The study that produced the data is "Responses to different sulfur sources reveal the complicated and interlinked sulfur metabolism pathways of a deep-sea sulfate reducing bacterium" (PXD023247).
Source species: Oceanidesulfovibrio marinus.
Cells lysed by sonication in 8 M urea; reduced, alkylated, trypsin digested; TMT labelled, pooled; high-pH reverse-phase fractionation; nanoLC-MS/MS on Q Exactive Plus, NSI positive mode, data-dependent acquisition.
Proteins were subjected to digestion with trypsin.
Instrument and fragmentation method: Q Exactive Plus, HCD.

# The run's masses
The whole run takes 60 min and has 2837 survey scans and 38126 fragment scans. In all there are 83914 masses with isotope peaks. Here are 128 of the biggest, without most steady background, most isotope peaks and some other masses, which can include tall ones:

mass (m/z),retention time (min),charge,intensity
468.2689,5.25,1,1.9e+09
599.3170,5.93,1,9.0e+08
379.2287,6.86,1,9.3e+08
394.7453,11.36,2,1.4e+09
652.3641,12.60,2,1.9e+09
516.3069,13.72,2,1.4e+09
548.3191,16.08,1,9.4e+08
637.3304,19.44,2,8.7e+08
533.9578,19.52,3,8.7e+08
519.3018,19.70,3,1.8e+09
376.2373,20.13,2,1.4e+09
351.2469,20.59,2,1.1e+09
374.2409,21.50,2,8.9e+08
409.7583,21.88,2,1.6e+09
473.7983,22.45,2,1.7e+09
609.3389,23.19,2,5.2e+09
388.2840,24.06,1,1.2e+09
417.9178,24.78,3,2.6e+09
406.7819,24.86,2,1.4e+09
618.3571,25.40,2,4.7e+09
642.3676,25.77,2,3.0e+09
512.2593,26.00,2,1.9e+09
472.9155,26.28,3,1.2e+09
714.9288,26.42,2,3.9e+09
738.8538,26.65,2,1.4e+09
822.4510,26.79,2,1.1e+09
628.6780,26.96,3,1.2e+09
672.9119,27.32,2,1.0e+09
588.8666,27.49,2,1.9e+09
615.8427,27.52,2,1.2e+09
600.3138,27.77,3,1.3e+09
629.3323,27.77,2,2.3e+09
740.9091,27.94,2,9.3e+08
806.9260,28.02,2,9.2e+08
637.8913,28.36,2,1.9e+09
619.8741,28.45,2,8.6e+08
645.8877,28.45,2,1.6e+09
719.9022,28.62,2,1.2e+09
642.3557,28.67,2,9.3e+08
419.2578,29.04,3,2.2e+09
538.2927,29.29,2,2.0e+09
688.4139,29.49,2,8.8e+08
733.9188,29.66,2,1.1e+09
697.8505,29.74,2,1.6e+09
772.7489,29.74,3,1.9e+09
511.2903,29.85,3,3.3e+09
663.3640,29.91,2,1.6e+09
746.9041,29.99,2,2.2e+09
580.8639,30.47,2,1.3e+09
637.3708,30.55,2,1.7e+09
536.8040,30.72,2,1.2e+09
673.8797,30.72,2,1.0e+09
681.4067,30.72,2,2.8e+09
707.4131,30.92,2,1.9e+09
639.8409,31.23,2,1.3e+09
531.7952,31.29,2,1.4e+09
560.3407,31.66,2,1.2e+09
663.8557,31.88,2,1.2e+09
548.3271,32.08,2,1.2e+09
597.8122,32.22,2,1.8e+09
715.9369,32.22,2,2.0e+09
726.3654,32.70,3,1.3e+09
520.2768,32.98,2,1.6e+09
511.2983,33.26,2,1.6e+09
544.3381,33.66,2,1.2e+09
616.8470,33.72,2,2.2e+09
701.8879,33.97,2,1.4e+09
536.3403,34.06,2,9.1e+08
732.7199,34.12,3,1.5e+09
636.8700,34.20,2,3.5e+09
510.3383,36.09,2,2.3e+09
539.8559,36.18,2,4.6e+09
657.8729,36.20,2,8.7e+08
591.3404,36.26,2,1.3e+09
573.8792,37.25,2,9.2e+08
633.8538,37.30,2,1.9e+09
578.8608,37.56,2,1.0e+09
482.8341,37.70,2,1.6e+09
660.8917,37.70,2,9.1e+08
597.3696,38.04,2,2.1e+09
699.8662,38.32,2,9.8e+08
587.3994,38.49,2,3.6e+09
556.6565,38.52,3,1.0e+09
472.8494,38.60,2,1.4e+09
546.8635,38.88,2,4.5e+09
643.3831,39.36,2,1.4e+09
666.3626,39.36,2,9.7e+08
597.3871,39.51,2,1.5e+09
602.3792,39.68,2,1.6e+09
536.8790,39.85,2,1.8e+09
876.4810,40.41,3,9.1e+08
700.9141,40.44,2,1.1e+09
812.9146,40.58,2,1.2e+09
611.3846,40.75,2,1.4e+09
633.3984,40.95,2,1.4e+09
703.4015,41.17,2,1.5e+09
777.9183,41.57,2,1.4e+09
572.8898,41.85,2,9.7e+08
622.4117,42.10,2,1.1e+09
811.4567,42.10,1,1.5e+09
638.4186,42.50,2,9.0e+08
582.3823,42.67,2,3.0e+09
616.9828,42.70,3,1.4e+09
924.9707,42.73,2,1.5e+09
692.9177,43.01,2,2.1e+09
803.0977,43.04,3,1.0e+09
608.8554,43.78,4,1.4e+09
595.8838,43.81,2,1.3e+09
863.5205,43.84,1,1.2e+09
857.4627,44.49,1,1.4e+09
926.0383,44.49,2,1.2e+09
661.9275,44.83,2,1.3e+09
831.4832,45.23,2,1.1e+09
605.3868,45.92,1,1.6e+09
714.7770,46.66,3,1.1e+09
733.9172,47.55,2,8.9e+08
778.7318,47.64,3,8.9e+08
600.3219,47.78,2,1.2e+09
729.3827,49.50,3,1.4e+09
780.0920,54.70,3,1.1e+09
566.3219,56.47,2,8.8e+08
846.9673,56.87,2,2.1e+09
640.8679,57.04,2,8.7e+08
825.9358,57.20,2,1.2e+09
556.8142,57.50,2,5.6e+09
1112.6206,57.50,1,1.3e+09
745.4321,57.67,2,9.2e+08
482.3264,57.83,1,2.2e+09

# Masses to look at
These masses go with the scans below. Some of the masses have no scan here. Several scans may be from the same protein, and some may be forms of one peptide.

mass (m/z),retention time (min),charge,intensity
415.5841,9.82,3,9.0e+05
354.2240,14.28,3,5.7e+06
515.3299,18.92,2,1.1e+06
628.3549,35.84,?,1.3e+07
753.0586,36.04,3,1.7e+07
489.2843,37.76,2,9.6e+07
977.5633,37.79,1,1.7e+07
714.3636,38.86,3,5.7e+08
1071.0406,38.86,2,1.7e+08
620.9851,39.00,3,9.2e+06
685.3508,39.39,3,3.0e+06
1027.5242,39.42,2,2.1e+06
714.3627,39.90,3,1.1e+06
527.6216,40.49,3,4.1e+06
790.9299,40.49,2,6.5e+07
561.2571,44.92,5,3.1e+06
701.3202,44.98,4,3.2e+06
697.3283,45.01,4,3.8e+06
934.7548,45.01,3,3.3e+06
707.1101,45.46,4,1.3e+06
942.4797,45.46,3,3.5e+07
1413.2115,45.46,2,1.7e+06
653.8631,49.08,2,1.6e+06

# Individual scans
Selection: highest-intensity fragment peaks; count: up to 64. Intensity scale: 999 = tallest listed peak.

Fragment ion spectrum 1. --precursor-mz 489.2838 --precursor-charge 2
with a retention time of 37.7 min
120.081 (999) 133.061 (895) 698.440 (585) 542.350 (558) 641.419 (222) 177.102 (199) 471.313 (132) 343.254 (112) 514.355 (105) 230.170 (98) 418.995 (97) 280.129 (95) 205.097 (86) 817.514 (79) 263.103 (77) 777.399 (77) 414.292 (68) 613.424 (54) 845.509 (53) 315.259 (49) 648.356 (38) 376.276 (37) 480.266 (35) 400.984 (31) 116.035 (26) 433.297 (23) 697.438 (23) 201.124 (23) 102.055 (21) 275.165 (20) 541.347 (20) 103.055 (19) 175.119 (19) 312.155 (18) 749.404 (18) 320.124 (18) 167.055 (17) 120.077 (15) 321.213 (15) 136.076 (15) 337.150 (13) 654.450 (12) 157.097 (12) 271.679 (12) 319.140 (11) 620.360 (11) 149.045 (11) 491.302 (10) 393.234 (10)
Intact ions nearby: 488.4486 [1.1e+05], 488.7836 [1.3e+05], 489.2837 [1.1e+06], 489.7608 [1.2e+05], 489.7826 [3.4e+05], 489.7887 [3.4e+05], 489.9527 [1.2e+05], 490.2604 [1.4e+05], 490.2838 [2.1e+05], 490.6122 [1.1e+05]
Marked peaks:
* 133.061 = y1 +N
* 280.129 = y2 +F
* 337.150 = y3 +G
* 343.254 = b1 +(tmt)-I
* 414.292 = b2 +A
* 471.313 = b3 +G
* 542.350 = b4 +A
* 641.419 = b5 +V
* 698.440 = b6 +G
* 845.509 = b7 +F
* 116.035 = y1-NH3
* 263.103 = y2-NH3
* 319.140 = y3-H2O
* 320.124 = y3-NH3
* 315.259 = a1
* 514.355 = a4
* 613.424 = a5
* 817.514 = a7
* 157.097 = internal-VG
* 177.102 = internal-GF-CO
* 205.097 = internal-GF
* 120.081 = imm F
* 230.170 = intact tag
Candidate sequences:
#1 (tmt)-IAGAVGFN (99%)

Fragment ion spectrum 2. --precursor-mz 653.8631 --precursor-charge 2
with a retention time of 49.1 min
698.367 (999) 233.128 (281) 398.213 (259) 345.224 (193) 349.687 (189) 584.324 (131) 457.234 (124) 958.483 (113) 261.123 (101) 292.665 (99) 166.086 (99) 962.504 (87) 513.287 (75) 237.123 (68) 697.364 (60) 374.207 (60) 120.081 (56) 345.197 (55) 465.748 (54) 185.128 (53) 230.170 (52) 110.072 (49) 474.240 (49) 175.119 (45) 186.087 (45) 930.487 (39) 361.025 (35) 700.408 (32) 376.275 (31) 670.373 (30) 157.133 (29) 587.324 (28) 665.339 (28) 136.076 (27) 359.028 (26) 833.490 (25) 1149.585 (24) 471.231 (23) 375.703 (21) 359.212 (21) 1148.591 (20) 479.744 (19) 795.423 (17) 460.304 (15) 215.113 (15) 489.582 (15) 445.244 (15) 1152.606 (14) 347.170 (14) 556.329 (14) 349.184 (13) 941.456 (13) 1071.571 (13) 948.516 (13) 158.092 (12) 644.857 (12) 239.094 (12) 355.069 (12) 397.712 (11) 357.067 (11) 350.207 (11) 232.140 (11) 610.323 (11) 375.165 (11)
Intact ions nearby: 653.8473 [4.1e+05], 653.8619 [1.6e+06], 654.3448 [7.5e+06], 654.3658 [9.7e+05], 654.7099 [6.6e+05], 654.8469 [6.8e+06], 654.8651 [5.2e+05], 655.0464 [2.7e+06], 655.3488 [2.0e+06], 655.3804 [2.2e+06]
Marked peaks:
* 175.119 = y1 +R
* 232.140 = y2 +G
* 345.224 = y3 +L
* 833.490 = y7
* 948.516 = y8 +D
* 359.212 = b1 +(tmt)-E
* 474.240 = b2 +D
* 587.324 = b3 +L
* 700.408 = b4 +I
* 962.504 = b6 +FD
* 158.092 = y1-NH3
* 215.113 = y2-NH3
* 644.857 = prec-H2O²⁺
* 120.081 = imm F
* 230.170 = intact tag
Candidate sequences:
#1 (tmt)-EDLIFDLGR (99%)

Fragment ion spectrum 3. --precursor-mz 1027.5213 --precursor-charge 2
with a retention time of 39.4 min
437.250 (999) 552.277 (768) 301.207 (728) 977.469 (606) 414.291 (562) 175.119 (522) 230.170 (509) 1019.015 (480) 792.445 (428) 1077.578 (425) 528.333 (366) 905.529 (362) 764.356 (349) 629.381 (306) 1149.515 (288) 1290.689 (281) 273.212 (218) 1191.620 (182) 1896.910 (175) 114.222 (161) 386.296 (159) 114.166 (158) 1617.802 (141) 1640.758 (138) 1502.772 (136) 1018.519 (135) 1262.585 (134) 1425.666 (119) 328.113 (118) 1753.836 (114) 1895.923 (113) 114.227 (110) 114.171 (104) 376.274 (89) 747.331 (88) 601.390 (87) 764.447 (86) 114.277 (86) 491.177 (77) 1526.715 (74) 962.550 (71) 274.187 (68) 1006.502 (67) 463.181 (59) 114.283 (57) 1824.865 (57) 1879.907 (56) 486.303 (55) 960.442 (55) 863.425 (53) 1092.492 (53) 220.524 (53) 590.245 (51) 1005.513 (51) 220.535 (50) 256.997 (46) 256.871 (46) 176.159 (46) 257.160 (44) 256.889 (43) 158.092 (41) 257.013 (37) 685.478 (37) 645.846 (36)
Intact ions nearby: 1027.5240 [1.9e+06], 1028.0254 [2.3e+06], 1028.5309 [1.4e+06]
Marked peaks:
* 175.119 = y1 +R
* 274.187 = y2 +V
* 437.250 = y3 +Y
* 552.277 = y4 +D
* 764.356 = y6 +PD
* 863.425 = y7 +V
* 977.469 = y8 +N
* 1092.492 = y9 +D
* 1149.515 = y10 +G
* 1425.666 = y12 +YI
* 1526.715 = y13 +T
* 1640.758 = y14 +N
* 1753.836 = y15 +I
* 301.207 = b1 +(tmt)-A
* 414.291 = b2 +I
* 528.333 = b3 +N
* 629.381 = b4 +T
* 792.445 = b5 +Y
* 905.529 = b6 +I
* 962.550 = b7 +G
* 1077.578 = b8 +D
* 1191.620 = b9 +N
* 1290.689 = b10 +V
* 1502.772 = b12 +PD
* 1617.802 = b13 +D
* 158.092 = y1-NH3
* 257.160 = y2-NH3
* 747.331 = y6-NH3
* 960.442 = y8-NH3
* 273.212 = a1
* 386.296 = a2
* 601.390 = a4
* 764.447 = a5
* 1018.519 = prec-H2O²⁺
* 1019.015 = prec-NH3²⁺
* 328.113 = internal-PDD
* 491.177 = internal-PDDY
* 590.245 = internal-PDDYV
* 230.170 = intact tag
Candidate sequences:
#1 (tmt)-AINTYIGDNVPDDYVR (99%)

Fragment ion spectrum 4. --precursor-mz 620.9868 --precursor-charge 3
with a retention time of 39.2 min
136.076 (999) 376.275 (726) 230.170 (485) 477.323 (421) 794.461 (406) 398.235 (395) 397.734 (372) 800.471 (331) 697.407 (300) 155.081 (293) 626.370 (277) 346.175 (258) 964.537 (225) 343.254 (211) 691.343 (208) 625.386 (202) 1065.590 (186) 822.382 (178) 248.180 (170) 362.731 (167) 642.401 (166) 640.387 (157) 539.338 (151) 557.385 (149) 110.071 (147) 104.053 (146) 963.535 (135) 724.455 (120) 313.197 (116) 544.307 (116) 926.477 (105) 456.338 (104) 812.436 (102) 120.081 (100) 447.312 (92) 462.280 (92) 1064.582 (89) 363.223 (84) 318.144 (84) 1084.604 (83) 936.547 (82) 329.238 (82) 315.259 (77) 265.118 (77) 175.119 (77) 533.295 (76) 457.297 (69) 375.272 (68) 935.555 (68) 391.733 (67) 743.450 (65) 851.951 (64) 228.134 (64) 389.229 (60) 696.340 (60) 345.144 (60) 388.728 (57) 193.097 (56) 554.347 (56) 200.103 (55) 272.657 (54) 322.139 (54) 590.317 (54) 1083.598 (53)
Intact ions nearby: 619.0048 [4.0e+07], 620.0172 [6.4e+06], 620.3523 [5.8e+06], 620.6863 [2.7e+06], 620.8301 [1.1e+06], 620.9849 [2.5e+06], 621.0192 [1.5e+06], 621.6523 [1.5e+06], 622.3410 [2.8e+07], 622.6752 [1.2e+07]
Marked peaks:
* 376.275 = y1 +K(tmt)
* 539.338 = y2 +Y
* 626.370 = y3 +S
* 812.436 = y5 +GE
* 926.477 = y6 +N
* 544.307 = b2 +(tmt)-WQ
* 691.343 = b3 +M(ox)
* 822.382 = b4 +M
* 104.053 = imm M
* 136.076 = imm Y
* 230.170 = intact tag
Candidate sequences:
#1 (tmt)-WQM(ox)MINGESYK(tmt) (99%)
Probable second peptide in the scan: (tmt)-LLGETGYTPGYTK(tmt)/3 at m/z 620.02, with b2 456.338, y2 477.323, y3 640.387, b4 642.401, y4 697.407, b5 743.450, y5 794.461, b6 800.471, b7 963.535, b8 1064.582

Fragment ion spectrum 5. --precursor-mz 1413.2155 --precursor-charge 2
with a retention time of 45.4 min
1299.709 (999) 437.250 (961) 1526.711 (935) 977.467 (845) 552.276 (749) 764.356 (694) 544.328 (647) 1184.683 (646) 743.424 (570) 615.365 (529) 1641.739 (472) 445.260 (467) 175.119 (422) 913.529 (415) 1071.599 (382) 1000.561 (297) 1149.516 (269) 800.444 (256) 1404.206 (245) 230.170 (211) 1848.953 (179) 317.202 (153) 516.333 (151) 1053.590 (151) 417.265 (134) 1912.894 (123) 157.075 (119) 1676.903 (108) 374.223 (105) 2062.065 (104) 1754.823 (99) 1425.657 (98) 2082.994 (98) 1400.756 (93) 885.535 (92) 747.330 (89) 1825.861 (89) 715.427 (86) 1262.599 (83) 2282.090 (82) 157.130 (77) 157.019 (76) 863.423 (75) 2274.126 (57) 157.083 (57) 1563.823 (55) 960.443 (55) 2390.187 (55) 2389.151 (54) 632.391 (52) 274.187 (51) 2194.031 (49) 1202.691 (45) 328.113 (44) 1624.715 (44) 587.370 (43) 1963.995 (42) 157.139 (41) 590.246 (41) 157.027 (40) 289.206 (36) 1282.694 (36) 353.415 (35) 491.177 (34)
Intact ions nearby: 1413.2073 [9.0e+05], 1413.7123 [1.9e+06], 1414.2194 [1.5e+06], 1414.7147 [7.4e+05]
Relative to scan 3, the neutral mass is about 771.39 Da heavier. Shared peaks include that scan's y3, y4, y6, y7, y8, y10, y12 and y13. Moved by the same mass: scan 3's b3 to 1299.709 (b12 here), b4 to 1400.756 (b13 here), b5 to 1563.823 (b14 here), b6 to 1676.903 (b15 here), b8 to 1848.953 (b17 here).
Marked peaks:
* 175.119 = y1 +R
* 274.187 = y2 +V
* 437.250 = y3 +Y
* 552.276 = y4 +D
* 764.356 = y6 +PD
* 863.423 = y7 +V
* 977.467 = y8 +N
* 1149.516 = y10 +GD
* 1262.599 = y11 +I
* 1425.657 = y12 +Y
* 1526.711 = y13 +T
* 1641.739 = y14 +N(deam)
* 1754.823 = y15 +I
* 1825.861 = y16 +A
* 1912.894 = y17 +S
* 2082.994 = y19 +GL
* 2282.090 = y21 +AQ
* 317.202 = b1 +(tmt)-S
* 374.223 = b2 +G
* 445.260 = b3 +A
* 544.328 = b4 +V
* 615.365 = b5 +A
* 743.424 = b6 +Q
* 800.444 = b7 +G
* 913.529 = b8 +L
* 1000.561 = b9 +S
* 1071.599 = b10 +A
* 1184.683 = b11 +I
* 1299.709 = b12 +N(deam)
* 1400.756 = b13 +T
* 1563.823 = b14 +Y
* 1676.903 = b15 +I
* 1848.953 = b17 +GD
* 2062.065 = b19 +NV
* 2274.126 = b21 +PD
* 2389.151 = b22 +D
* 747.330 = y6-NH3
* 960.443 = y8-NH3
* 1624.715 = y14-NH3
* 2194.031 = y20-NH3
* 1053.590 = b10-H2O
* 1282.694 = b12-NH3
* 289.206 = a1
* 417.265 = a3
* 516.333 = a4
* 587.370 = a5
* 715.427 = a6
* 885.535 = a8
* 1404.206 = prec-H2O²⁺
* 328.113 = internal-PDD
* 491.177 = internal-PDDY
* 590.246 = internal-PDDYV
* 230.170 = intact tag
Candidate sequences:
#1 (tmt)-SGAVAQGLSAIN(deam)TYIGDNVPDDYVR (99%)

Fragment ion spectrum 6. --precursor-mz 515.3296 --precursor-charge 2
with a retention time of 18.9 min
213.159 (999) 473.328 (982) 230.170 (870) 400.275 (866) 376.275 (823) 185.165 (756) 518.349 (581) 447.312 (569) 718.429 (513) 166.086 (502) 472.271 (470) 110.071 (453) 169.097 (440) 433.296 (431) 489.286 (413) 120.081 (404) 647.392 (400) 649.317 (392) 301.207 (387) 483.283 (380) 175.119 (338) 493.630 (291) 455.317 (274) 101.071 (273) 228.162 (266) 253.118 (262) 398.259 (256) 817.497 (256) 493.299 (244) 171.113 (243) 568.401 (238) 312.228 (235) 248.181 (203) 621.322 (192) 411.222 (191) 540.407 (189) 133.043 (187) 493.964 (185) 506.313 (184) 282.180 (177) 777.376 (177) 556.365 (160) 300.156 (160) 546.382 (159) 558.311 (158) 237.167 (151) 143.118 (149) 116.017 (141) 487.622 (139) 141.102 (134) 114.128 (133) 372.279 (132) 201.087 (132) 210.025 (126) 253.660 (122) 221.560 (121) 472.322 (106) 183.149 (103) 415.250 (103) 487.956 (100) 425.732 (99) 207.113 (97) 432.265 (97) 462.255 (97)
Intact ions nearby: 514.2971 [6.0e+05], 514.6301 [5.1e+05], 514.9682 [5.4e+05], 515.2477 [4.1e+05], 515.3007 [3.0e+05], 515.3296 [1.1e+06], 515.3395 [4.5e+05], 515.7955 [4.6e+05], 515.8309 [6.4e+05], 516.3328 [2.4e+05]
Marked peaks:
* 376.275 = y1 +K(tmt)
* 447.312 = y2 +A
* 518.349 = y3 +A
* 647.392 = y4 +E
* 718.429 = y5 +A
* 817.497 = y6 +V
* 213.159 = b2 +VI
* 312.228 = b3 +V
* 185.165 = a2
* 300.156 = internal-VAE
* 230.170 = intact tag
Candidate sequences:
#1 VIVAEAAK(tmt) (99%)

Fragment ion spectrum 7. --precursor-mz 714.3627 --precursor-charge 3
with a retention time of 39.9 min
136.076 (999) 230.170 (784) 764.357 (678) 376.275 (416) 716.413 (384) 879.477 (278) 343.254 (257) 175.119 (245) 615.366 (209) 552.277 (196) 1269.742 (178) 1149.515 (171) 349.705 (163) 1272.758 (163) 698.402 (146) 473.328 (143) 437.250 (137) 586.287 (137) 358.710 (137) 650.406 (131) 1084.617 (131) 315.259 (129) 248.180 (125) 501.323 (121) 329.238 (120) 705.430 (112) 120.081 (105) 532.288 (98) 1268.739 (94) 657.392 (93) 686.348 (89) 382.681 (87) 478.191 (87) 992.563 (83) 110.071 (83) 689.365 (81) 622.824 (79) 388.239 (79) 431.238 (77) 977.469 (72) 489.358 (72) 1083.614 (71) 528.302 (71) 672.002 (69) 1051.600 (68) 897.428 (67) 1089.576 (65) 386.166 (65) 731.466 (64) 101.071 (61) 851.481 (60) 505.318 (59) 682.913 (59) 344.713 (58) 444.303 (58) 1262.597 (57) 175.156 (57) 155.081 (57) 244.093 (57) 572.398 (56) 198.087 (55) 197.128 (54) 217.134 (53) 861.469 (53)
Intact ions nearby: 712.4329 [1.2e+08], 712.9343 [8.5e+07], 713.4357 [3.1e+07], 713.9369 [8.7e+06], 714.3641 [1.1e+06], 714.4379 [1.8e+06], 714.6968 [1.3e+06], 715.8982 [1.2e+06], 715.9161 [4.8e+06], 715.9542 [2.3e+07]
Relative to scan 3, this peptide measures about 87.04 Da heavier. Shared peaks include that scan's y1, y3, y4, y6, y8 and y10. Moved by the same mass: that scan's b1 to 388.239 (b2 here), b2 to 501.323 (b3 here), b3 to 615.366 (b4 here), b4 to 716.413 (b5 here), b5 to 879.477 (b6 here).
Marked peaks:
* 175.119 = y1 +R
* 437.250 = y3 +YV
* 552.277 = y4 +D
* 764.357 = y6 +PD
* 382.681 = y6²⁺
* 977.469 = y8 +NV
* 1149.515 = y10 +GD
* 1262.597 = y11 +I
* 388.239 = b2 +(tmt)-SA
* 501.323 = b3 +I
* 615.366 = b4 +N
* 716.413 = b5 +T
* 879.477 = b6 +Y
* 992.563 = b7 +I
* 698.402 = b5-H2O
* 861.469 = b6-H2O
* 473.328 = a3
* 851.481 = a6
* 197.128 = internal-VP
* 386.166 = internal-GDNV
* 136.076 = imm Y
* 230.170 = intact tag
Candidate sequences:
#1 (tmt)-SAINTYIGDNVPDDYVR (99%)

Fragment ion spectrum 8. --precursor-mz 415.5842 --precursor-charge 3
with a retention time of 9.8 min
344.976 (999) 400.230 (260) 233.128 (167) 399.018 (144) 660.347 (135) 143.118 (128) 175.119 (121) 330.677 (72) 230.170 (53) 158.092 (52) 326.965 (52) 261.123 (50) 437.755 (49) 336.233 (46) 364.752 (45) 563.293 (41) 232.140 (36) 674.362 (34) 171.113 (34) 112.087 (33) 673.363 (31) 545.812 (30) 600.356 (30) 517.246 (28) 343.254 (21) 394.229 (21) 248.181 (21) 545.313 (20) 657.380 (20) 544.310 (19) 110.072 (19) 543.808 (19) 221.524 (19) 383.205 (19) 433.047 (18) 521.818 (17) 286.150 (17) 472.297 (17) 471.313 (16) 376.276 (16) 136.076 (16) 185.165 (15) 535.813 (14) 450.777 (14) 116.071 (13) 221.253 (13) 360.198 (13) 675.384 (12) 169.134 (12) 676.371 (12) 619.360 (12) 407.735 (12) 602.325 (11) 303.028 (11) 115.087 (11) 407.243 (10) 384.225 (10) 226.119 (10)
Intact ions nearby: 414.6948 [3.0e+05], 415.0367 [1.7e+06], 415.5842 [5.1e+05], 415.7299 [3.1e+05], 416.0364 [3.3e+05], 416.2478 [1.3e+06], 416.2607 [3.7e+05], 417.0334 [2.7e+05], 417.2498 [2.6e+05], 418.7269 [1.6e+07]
Marked peaks:
* 175.119 = y1 +R
* 364.752 = y4²⁺ +K(tmt)PV
* 450.777 = y6²⁺ +GD
* 517.246 = b3 +(tmt)-N(deam)GD
* 437.755 = b4²⁺ +K(tmt)
* 535.813 = b6²⁺ +PV
* 158.092 = y1-NH3
* 112.087 = imm R-NH3
* 230.170 = intact tag
Candidate sequences:
#1 (tmt)-N(deam)GDK(tmt)PVR (50%)

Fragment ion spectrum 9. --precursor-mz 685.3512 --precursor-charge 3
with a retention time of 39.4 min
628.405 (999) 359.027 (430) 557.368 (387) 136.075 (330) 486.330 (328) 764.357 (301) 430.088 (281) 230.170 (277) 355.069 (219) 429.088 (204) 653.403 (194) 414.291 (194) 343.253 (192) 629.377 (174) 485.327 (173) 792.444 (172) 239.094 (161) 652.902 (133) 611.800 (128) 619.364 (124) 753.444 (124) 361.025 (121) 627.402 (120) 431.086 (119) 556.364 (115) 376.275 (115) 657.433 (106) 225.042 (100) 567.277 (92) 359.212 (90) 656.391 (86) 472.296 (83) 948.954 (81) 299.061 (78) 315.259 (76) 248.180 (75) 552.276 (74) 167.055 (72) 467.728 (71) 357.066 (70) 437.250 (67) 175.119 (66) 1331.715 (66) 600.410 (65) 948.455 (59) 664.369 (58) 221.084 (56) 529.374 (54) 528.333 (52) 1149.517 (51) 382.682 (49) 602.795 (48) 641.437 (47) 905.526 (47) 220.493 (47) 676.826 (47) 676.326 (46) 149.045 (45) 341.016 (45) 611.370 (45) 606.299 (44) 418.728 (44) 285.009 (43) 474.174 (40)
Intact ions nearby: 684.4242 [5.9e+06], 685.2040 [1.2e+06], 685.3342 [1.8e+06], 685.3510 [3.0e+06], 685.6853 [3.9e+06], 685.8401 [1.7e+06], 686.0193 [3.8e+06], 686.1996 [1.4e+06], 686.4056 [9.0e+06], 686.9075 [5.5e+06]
Same neutral mass as scan 3, in a different charge state and at about the same time. Recurring here: scan 3's b4, b5, b6, y1, y3, y4, y6 and y10.
Marked peaks:
* 175.119 = y1 +R
* 437.250 = y3 +YV
* 552.276 = y4 +D
* 764.357 = y6 +PD
* 382.682 = y6²⁺
* 1149.517 = y10
* 414.291 = b2 +(tmt)-AI
* 528.333 = b3 +N
* 629.377 = b4 +T
* 792.444 = b5 +Y
* 905.526 = b6 +I
* 611.370 = b4-H2O
* 136.075 = imm Y
* 230.170 = intact tag
Candidate sequences:
#1 (tmt)-AINTYIGDNVPDDYVR (98%)

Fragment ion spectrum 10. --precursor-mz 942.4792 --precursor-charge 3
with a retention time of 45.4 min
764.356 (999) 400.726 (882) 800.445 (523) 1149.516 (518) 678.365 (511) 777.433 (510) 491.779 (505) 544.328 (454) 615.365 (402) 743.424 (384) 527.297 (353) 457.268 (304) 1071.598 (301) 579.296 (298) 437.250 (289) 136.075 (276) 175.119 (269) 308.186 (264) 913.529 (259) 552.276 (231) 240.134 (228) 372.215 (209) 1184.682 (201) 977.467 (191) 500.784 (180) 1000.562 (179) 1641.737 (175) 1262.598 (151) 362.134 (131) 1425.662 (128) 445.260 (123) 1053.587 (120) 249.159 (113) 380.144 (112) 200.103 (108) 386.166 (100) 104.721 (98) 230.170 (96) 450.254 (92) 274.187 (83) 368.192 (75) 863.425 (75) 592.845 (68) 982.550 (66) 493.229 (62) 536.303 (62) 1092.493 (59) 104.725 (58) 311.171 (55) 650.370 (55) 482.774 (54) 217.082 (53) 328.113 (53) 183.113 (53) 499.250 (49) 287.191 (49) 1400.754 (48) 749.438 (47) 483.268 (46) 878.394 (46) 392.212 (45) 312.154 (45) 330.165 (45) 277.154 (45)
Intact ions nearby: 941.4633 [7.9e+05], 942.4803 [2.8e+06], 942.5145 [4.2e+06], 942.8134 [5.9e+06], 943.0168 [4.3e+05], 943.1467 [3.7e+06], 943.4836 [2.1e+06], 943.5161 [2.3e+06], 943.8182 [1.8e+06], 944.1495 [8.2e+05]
The same neutral mass as scan 5, in a different charge state and at about the same time. The peaks in common include that scan's y4, y6, y7, y8, y10, y11, y12 and y14.
Marked peaks:
* 175.119 = y1 +R
* 274.187 = y2 +V
* 437.250 = y3 +Y
* 552.276 = y4 +D
* 764.356 = y6 +PD
* 863.425 = y7 +V
* 977.467 = y8 +N
* 1092.493 = y9 +D
* 1149.516 = y10 +G
* 1262.598 = y11 +I
* 1425.662 = y12 +Y
* 1641.737 = y14 +N(deam)T
* 445.260 = b3 +(tmt)-SGA
* 544.328 = b4 +V
* 615.365 = b5 +A
* 743.424 = b6 +Q
* 800.445 = b7 +G
* 913.529 = b8 +L
* 1000.562 = b9 +S
* 1071.598 = b10 +A
* 1184.682 = b11 +I
* 1400.754 = b13 +N(deam)T
* 982.550 = b9-H2O
* 1053.587 = b10-H2O
* 200.103 = internal-AQ
* 217.082 = internal-N(deam)T
* 249.159 = internal-YI-CO
* 277.154 = internal-YI
* 311.171 = internal-NVP
* 312.154 = internal-VPD
* 328.113 = internal-PDD
* 330.165 = internal-IN(deam)T
* 362.134 = internal-N(deam)TY-H2O
* 380.144 = internal-N(deam)TY
* 386.166 = internal-GDNV
* 493.229 = internal-IN(deam)TY
* 136.075 = imm Y
* 230.170 = intact tag
Candidate sequences:
#1 (tmt)-SGAVAQGLSAIN(deam)TYIGDNVPDDYVR (95%)

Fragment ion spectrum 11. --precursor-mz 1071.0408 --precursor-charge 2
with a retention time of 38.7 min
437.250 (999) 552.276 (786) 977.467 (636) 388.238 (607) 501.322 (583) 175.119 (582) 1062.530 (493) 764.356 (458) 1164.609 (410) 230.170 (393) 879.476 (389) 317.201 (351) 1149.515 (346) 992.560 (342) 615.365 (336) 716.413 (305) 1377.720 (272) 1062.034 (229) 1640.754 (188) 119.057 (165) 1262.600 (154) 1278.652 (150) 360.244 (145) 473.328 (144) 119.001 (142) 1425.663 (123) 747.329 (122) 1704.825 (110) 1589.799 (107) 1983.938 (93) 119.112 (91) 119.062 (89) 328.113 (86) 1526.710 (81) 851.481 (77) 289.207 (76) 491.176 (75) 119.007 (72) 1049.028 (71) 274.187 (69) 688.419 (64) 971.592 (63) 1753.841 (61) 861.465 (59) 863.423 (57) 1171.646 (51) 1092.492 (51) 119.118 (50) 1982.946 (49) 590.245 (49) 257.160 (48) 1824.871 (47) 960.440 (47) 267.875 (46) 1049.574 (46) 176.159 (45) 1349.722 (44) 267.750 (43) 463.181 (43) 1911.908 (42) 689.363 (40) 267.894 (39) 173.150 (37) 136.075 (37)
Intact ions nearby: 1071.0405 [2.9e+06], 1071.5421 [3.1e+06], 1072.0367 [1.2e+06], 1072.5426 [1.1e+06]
Same neutral mass as scan 7, in a different charge state. Recurring here: scan 7's b7, y1, y3, y4, y6, y8, y10 and y11.
Marked peaks:
* 175.119 = y1 +R
* 274.187 = y2 +V
* 437.250 = y3 +Y
* 552.276 = y4 +D
* 764.356 = y6 +PD
* 863.423 = y7 +V
* 977.467 = y8 +N
* 1092.492 = y9 +D
* 1149.515 = y10 +G
* 1262.600 = y11 +I
* 1425.663 = y12 +Y
* 1526.710 = y13 +T
* 1640.754 = y14 +N
* 1753.841 = y15 +I
* 1824.871 = y16 +A
* 317.201 = b1 +(tmt)-S
* 388.238 = b2 +A
* 501.322 = b3 +I
* 615.365 = b4 +N
* 716.413 = b5 +T
* 879.476 = b6 +Y
* 992.560 = b7 +I
* 1049.574 = b8 +G
* 1164.609 = b9 +D
* 1278.652 = b10 +N
* 1377.720 = b11 +V
* 1589.799 = b13 +PD
* 1704.825 = b14 +D
* 257.160 = y2-NH3
* 747.329 = y6-NH3
* 960.440 = y8-NH3
* 861.465 = b6-H2O
* 289.207 = a1
* 360.244 = a2
* 473.328 = a3
* 688.419 = a5
* 851.481 = a6
* 1349.722 = a11
* 1062.034 = prec-H2O²⁺
* 1062.530 = prec-NH3²⁺
* 328.113 = internal-PDD
* 491.176 = internal-PDDY
* 590.245 = internal-PDDYV
* 136.075 = imm Y
* 230.170 = intact tag
Candidate sequences:
#1 (tmt)-SAINTYIGDNVPDDYVR (99%)

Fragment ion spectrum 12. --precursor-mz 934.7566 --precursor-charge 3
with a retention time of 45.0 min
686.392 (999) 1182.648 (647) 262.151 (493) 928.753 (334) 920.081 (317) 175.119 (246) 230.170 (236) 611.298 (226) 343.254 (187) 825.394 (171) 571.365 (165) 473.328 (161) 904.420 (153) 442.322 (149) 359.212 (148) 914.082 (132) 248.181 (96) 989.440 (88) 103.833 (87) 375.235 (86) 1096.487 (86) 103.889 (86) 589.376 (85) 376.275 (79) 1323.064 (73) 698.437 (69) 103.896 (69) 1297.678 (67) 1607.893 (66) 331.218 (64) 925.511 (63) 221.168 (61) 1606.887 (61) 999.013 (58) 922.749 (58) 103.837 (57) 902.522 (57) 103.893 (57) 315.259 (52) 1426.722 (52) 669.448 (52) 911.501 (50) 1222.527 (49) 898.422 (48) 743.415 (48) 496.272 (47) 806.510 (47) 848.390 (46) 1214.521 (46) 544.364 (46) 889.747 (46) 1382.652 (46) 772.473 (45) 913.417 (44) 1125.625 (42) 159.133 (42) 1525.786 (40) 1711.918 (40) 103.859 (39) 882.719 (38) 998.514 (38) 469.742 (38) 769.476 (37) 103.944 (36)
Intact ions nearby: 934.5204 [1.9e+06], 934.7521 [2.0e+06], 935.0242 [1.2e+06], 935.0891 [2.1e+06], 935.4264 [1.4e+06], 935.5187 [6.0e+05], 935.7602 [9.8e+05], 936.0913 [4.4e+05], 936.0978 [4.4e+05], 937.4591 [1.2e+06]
Marked peaks:
* 175.119 = y1 +R
* 375.235 = y3 +TV
* 989.440 = y19²⁺
* 1096.487 = y21²⁺ +VD
* 1222.527 = y23²⁺ +HD
* 359.212 = b1 +(tmt)-E
* 496.272 = b2 +H
* 611.298 = b3 +D
* 825.394 = b5 +VD
* 469.742 = b6²⁺ +I
* 1214.521 = b21²⁺
* 331.218 = a1
* 928.753 = prec-H2O³⁺
* 230.170 = intact tag
Candidate sequences:
#1 (tmt)-EHDVDILMVGGGMGNC(cam)GAAFETVR + a calcium ion in place of two protons (+37.947 Da) (site open) (40%)

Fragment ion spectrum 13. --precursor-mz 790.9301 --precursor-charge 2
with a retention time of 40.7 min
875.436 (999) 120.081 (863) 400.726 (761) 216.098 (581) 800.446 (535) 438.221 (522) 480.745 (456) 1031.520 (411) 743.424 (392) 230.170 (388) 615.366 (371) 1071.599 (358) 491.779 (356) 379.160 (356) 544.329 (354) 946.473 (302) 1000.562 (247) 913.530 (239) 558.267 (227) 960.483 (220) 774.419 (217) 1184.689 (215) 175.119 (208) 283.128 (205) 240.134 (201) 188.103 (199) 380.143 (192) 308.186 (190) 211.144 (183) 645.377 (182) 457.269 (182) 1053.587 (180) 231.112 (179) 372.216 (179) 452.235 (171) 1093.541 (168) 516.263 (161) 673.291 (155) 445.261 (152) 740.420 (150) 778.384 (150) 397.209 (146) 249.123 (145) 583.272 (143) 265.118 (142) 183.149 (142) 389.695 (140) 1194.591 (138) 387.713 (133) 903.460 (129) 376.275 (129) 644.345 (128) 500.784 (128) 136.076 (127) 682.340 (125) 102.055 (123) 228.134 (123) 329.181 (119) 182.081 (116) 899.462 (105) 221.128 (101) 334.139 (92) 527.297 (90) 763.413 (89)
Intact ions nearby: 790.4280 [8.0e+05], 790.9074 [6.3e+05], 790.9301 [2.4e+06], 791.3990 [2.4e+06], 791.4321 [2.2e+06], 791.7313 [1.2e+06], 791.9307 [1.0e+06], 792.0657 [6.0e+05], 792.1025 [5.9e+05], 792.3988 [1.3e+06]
Relative to scan 10, the neutral mass is about 1244.57 Da lighter. Shared peaks include scan 10's b4, b5, b6, b7, b8, b9, b10 and b11.
Marked peaks:
* 182.081 = y1 +Y
* 283.128 = y2 +T
* 445.261 = b3 +(tmt)-SGA
* 544.329 = b4 +V
* 615.366 = b5 +A
* 743.424 = b6 +Q
* 800.446 = b7 +G
* 913.530 = b8 +L
* 1000.562 = b9 +S
* 1071.599 = b10 +A
* 1184.689 = b11 +I
* 265.118 = y2-H2O
* 379.160 = y3-H2O
* 380.143 = y3-NH3
* 1053.587 = b10-H2O
* 228.134 = internal-GAV
* 329.181 = internal-INT
* 136.076 = imm Y
* 230.170 = intact tag
Candidate sequences:
#1 (tmt)-SGAVAQGLSAINTY (99%)

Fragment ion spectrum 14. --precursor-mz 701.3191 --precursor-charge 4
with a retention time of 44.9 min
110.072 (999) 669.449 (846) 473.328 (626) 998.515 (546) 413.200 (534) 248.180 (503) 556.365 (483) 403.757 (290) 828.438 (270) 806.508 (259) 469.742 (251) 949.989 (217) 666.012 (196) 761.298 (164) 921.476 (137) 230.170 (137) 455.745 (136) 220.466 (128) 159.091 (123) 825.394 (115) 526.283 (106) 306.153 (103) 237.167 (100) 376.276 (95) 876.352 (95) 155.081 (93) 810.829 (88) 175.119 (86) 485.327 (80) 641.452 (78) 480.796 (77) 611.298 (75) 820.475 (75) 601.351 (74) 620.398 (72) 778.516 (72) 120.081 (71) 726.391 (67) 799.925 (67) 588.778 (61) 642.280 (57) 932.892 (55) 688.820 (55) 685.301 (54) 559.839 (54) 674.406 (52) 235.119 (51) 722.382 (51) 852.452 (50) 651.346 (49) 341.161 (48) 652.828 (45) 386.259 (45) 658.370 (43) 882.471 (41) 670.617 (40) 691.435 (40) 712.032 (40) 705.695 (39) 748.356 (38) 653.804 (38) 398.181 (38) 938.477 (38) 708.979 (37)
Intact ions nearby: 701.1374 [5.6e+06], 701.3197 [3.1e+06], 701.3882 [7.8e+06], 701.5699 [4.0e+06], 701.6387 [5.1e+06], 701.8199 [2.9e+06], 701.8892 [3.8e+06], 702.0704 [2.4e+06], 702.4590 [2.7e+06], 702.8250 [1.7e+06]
Marked peaks: no assignments
Candidate sequences: none found

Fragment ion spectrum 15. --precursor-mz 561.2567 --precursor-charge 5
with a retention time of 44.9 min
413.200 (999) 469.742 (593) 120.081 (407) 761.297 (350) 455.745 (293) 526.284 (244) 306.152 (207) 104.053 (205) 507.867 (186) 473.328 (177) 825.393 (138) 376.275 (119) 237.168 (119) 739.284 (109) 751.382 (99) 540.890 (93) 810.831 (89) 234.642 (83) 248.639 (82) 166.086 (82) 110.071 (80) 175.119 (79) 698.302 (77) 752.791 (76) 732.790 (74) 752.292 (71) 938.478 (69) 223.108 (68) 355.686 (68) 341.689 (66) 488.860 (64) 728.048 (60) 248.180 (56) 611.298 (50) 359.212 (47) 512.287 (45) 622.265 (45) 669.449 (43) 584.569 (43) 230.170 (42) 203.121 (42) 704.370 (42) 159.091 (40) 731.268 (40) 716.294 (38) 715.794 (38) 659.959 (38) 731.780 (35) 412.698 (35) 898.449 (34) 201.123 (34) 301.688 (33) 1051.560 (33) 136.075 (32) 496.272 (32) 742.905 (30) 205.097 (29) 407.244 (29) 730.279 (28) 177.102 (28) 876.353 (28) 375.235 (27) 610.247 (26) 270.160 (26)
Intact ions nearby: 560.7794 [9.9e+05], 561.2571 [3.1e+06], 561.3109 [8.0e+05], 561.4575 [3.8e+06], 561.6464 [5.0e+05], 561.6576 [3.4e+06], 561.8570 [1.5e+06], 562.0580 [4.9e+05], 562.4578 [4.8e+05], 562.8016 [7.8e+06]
Marked peaks:
* 175.119 = y1 +R
* 375.235 = y3 +TV
* 610.247 = y11²⁺
* 732.790 = y14²⁺ +GGM
* 761.297 = y15²⁺ +G
* 810.831 = y16²⁺ +V
* 876.353 = y17²⁺ +M
* 359.212 = b1 +(tmt)-E
* 496.272 = b2 +H
* 248.639 = b2²⁺
* 611.298 = b3 +D
* 306.152 = b3²⁺
* 355.686 = b4²⁺ +V
* 825.393 = b5 +D
* 413.200 = b5²⁺
* 938.478 = b6 +I
* 469.742 = b6²⁺
* 1051.560 = b7 +L
* 526.284 = b7²⁺
* 752.292 = y15-H2O²⁺
* 752.791 = y15-NH3²⁺
* 201.123 = internal-TV
* 104.053 = imm M
* 110.071 = imm H
* 120.081 = imm F
* 230.170 = intact tag
Candidate sequences:
#1 (tmt)-EHDVDILMVGGGMGNC(cam)GAAFETVR and a calcium ion in place of two protons (+37.947 Da), position not fixed by the fragments (90%)

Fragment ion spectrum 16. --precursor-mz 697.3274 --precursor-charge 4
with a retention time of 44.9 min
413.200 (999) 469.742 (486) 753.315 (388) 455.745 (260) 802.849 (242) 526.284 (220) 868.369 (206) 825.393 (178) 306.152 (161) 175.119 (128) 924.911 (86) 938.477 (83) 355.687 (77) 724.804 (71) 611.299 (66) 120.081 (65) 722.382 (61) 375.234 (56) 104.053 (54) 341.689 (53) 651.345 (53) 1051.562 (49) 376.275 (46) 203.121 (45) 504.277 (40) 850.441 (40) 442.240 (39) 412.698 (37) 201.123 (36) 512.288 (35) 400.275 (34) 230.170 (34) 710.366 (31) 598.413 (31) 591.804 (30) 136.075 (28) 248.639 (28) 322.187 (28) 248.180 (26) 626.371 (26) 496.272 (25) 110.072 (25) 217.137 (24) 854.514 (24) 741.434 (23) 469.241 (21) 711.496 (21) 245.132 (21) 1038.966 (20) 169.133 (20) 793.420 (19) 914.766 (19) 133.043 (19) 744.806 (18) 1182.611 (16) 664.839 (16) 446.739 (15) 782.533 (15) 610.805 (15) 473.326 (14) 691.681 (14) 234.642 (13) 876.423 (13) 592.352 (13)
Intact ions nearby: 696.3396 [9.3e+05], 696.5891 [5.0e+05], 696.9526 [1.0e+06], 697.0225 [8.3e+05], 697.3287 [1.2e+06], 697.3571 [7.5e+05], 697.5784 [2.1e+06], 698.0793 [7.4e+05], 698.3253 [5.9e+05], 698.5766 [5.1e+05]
Marked peaks: no assignments
Candidate sequences: unassigned

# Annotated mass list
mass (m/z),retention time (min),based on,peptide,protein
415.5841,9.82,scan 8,(tmt)-N(deam)GDK(tmt)PVR (only a guess),"Adenylyl-sulfate reductase subunit alpha (A0A6P1ZPA3), if the peptide is right"
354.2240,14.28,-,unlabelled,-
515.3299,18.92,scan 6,VIVAEAAK(tmt),Adenylyl-sulfate reductase subunit alpha (A0A6P1ZPA3)
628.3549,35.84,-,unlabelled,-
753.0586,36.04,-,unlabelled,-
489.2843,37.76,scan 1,(tmt)-IAGAVGFN,Adenylyl-sulfate reductase subunit alpha (A0A6P1ZPA3)
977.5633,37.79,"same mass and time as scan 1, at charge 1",(tmt)-IAGAVGFN,Adenylyl-sulfate reductase subunit alpha (A0A6P1ZPA3)
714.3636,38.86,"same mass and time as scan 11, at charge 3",(tmt)-SAINTYIGDNVPDDYVR,Adenylyl-sulfate reductase subunit alpha (A0A6P1ZPA3)
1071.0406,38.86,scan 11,(tmt)-SAINTYIGDNVPDDYVR,Adenylyl-sulfate reductase subunit alpha (A0A6P1ZPA3)
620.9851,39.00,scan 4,(tmt)-WQM(ox)MINGESYK(tmt),Adenylyl-sulfate reductase subunit alpha (A0A6P1ZPA3)
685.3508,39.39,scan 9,(tmt)-AINTYIGDNVPDDYVR,Adenylyl-sulfate reductase subunit alpha (A0A6P1ZPA3)
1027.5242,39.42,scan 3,(tmt)-AINTYIGDNVPDDYVR,Adenylyl-sulfate reductase subunit alpha (A0A6P1ZPA3)
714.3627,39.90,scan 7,(tmt)-SAINTYIGDNVPDDYVR,Adenylyl-sulfate reductase subunit alpha (A0A6P1ZPA3)
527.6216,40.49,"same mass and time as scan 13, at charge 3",(tmt)-SGAVAQGLSAINTY,Adenylyl-sulfate reductase subunit alpha (A0A6P1ZPA3)
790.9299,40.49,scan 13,(tmt)-SGAVAQGLSAINTY,Adenylyl-sulfate reductase subunit alpha (A0A6P1ZPA3)
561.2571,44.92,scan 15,(tmt)-EHDVDILMVGGGMGNC(cam)GAAFETVR with a calcium ion in place of two protons (+37.947 Da); the site is not settled,Adenylyl-sulfate reductase subunit alpha (A0A6P1ZPA3)
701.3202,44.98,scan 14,unlabelled,-
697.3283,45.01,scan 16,unlabelled,-
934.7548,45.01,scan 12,(tmt)-EHDVDILMVGGGMGNC(cam)GAAFETVR with a calcium ion in place of two protons (+37.947 Da); the site is not settled (only a guess),"Adenylyl-sulfate reductase subunit alpha (A0A6P1ZPA3), if the peptide is right"
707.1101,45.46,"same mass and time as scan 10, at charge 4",(tmt)-SGAVAQGLSAIN(deam)TYIGDNVPDDYVR,Adenylyl-sulfate reductase subunit alpha (A0A6P1ZPA3)
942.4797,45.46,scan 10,(tmt)-SGAVAQGLSAIN(deam)TYIGDNVPDDYVR,Adenylyl-sulfate reductase subunit alpha (A0A6P1ZPA3)
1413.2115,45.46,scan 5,(tmt)-SGAVAQGLSAIN(deam)TYIGDNVPDDYVR,Adenylyl-sulfate reductase subunit alpha (A0A6P1ZPA3)
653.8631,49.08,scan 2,(tmt)-EDLIFDLGR,Adenylyl-sulfate reductase subunit alpha (A0A6P1ZPA3)

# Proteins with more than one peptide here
- Scans 1, 2, 3, 4, 5, 6, 7, 9, 10, 11, 13 and 15: 9 peptides of Adenylyl-sulfate reductase subunit alpha (DQK91_00230, A0A6P1ZPA3). These scans cover residues 22-45, 67-91, 103-111, 161-179 and 206-213 of its 664 residues. Scans 8 and 12 may belong here too.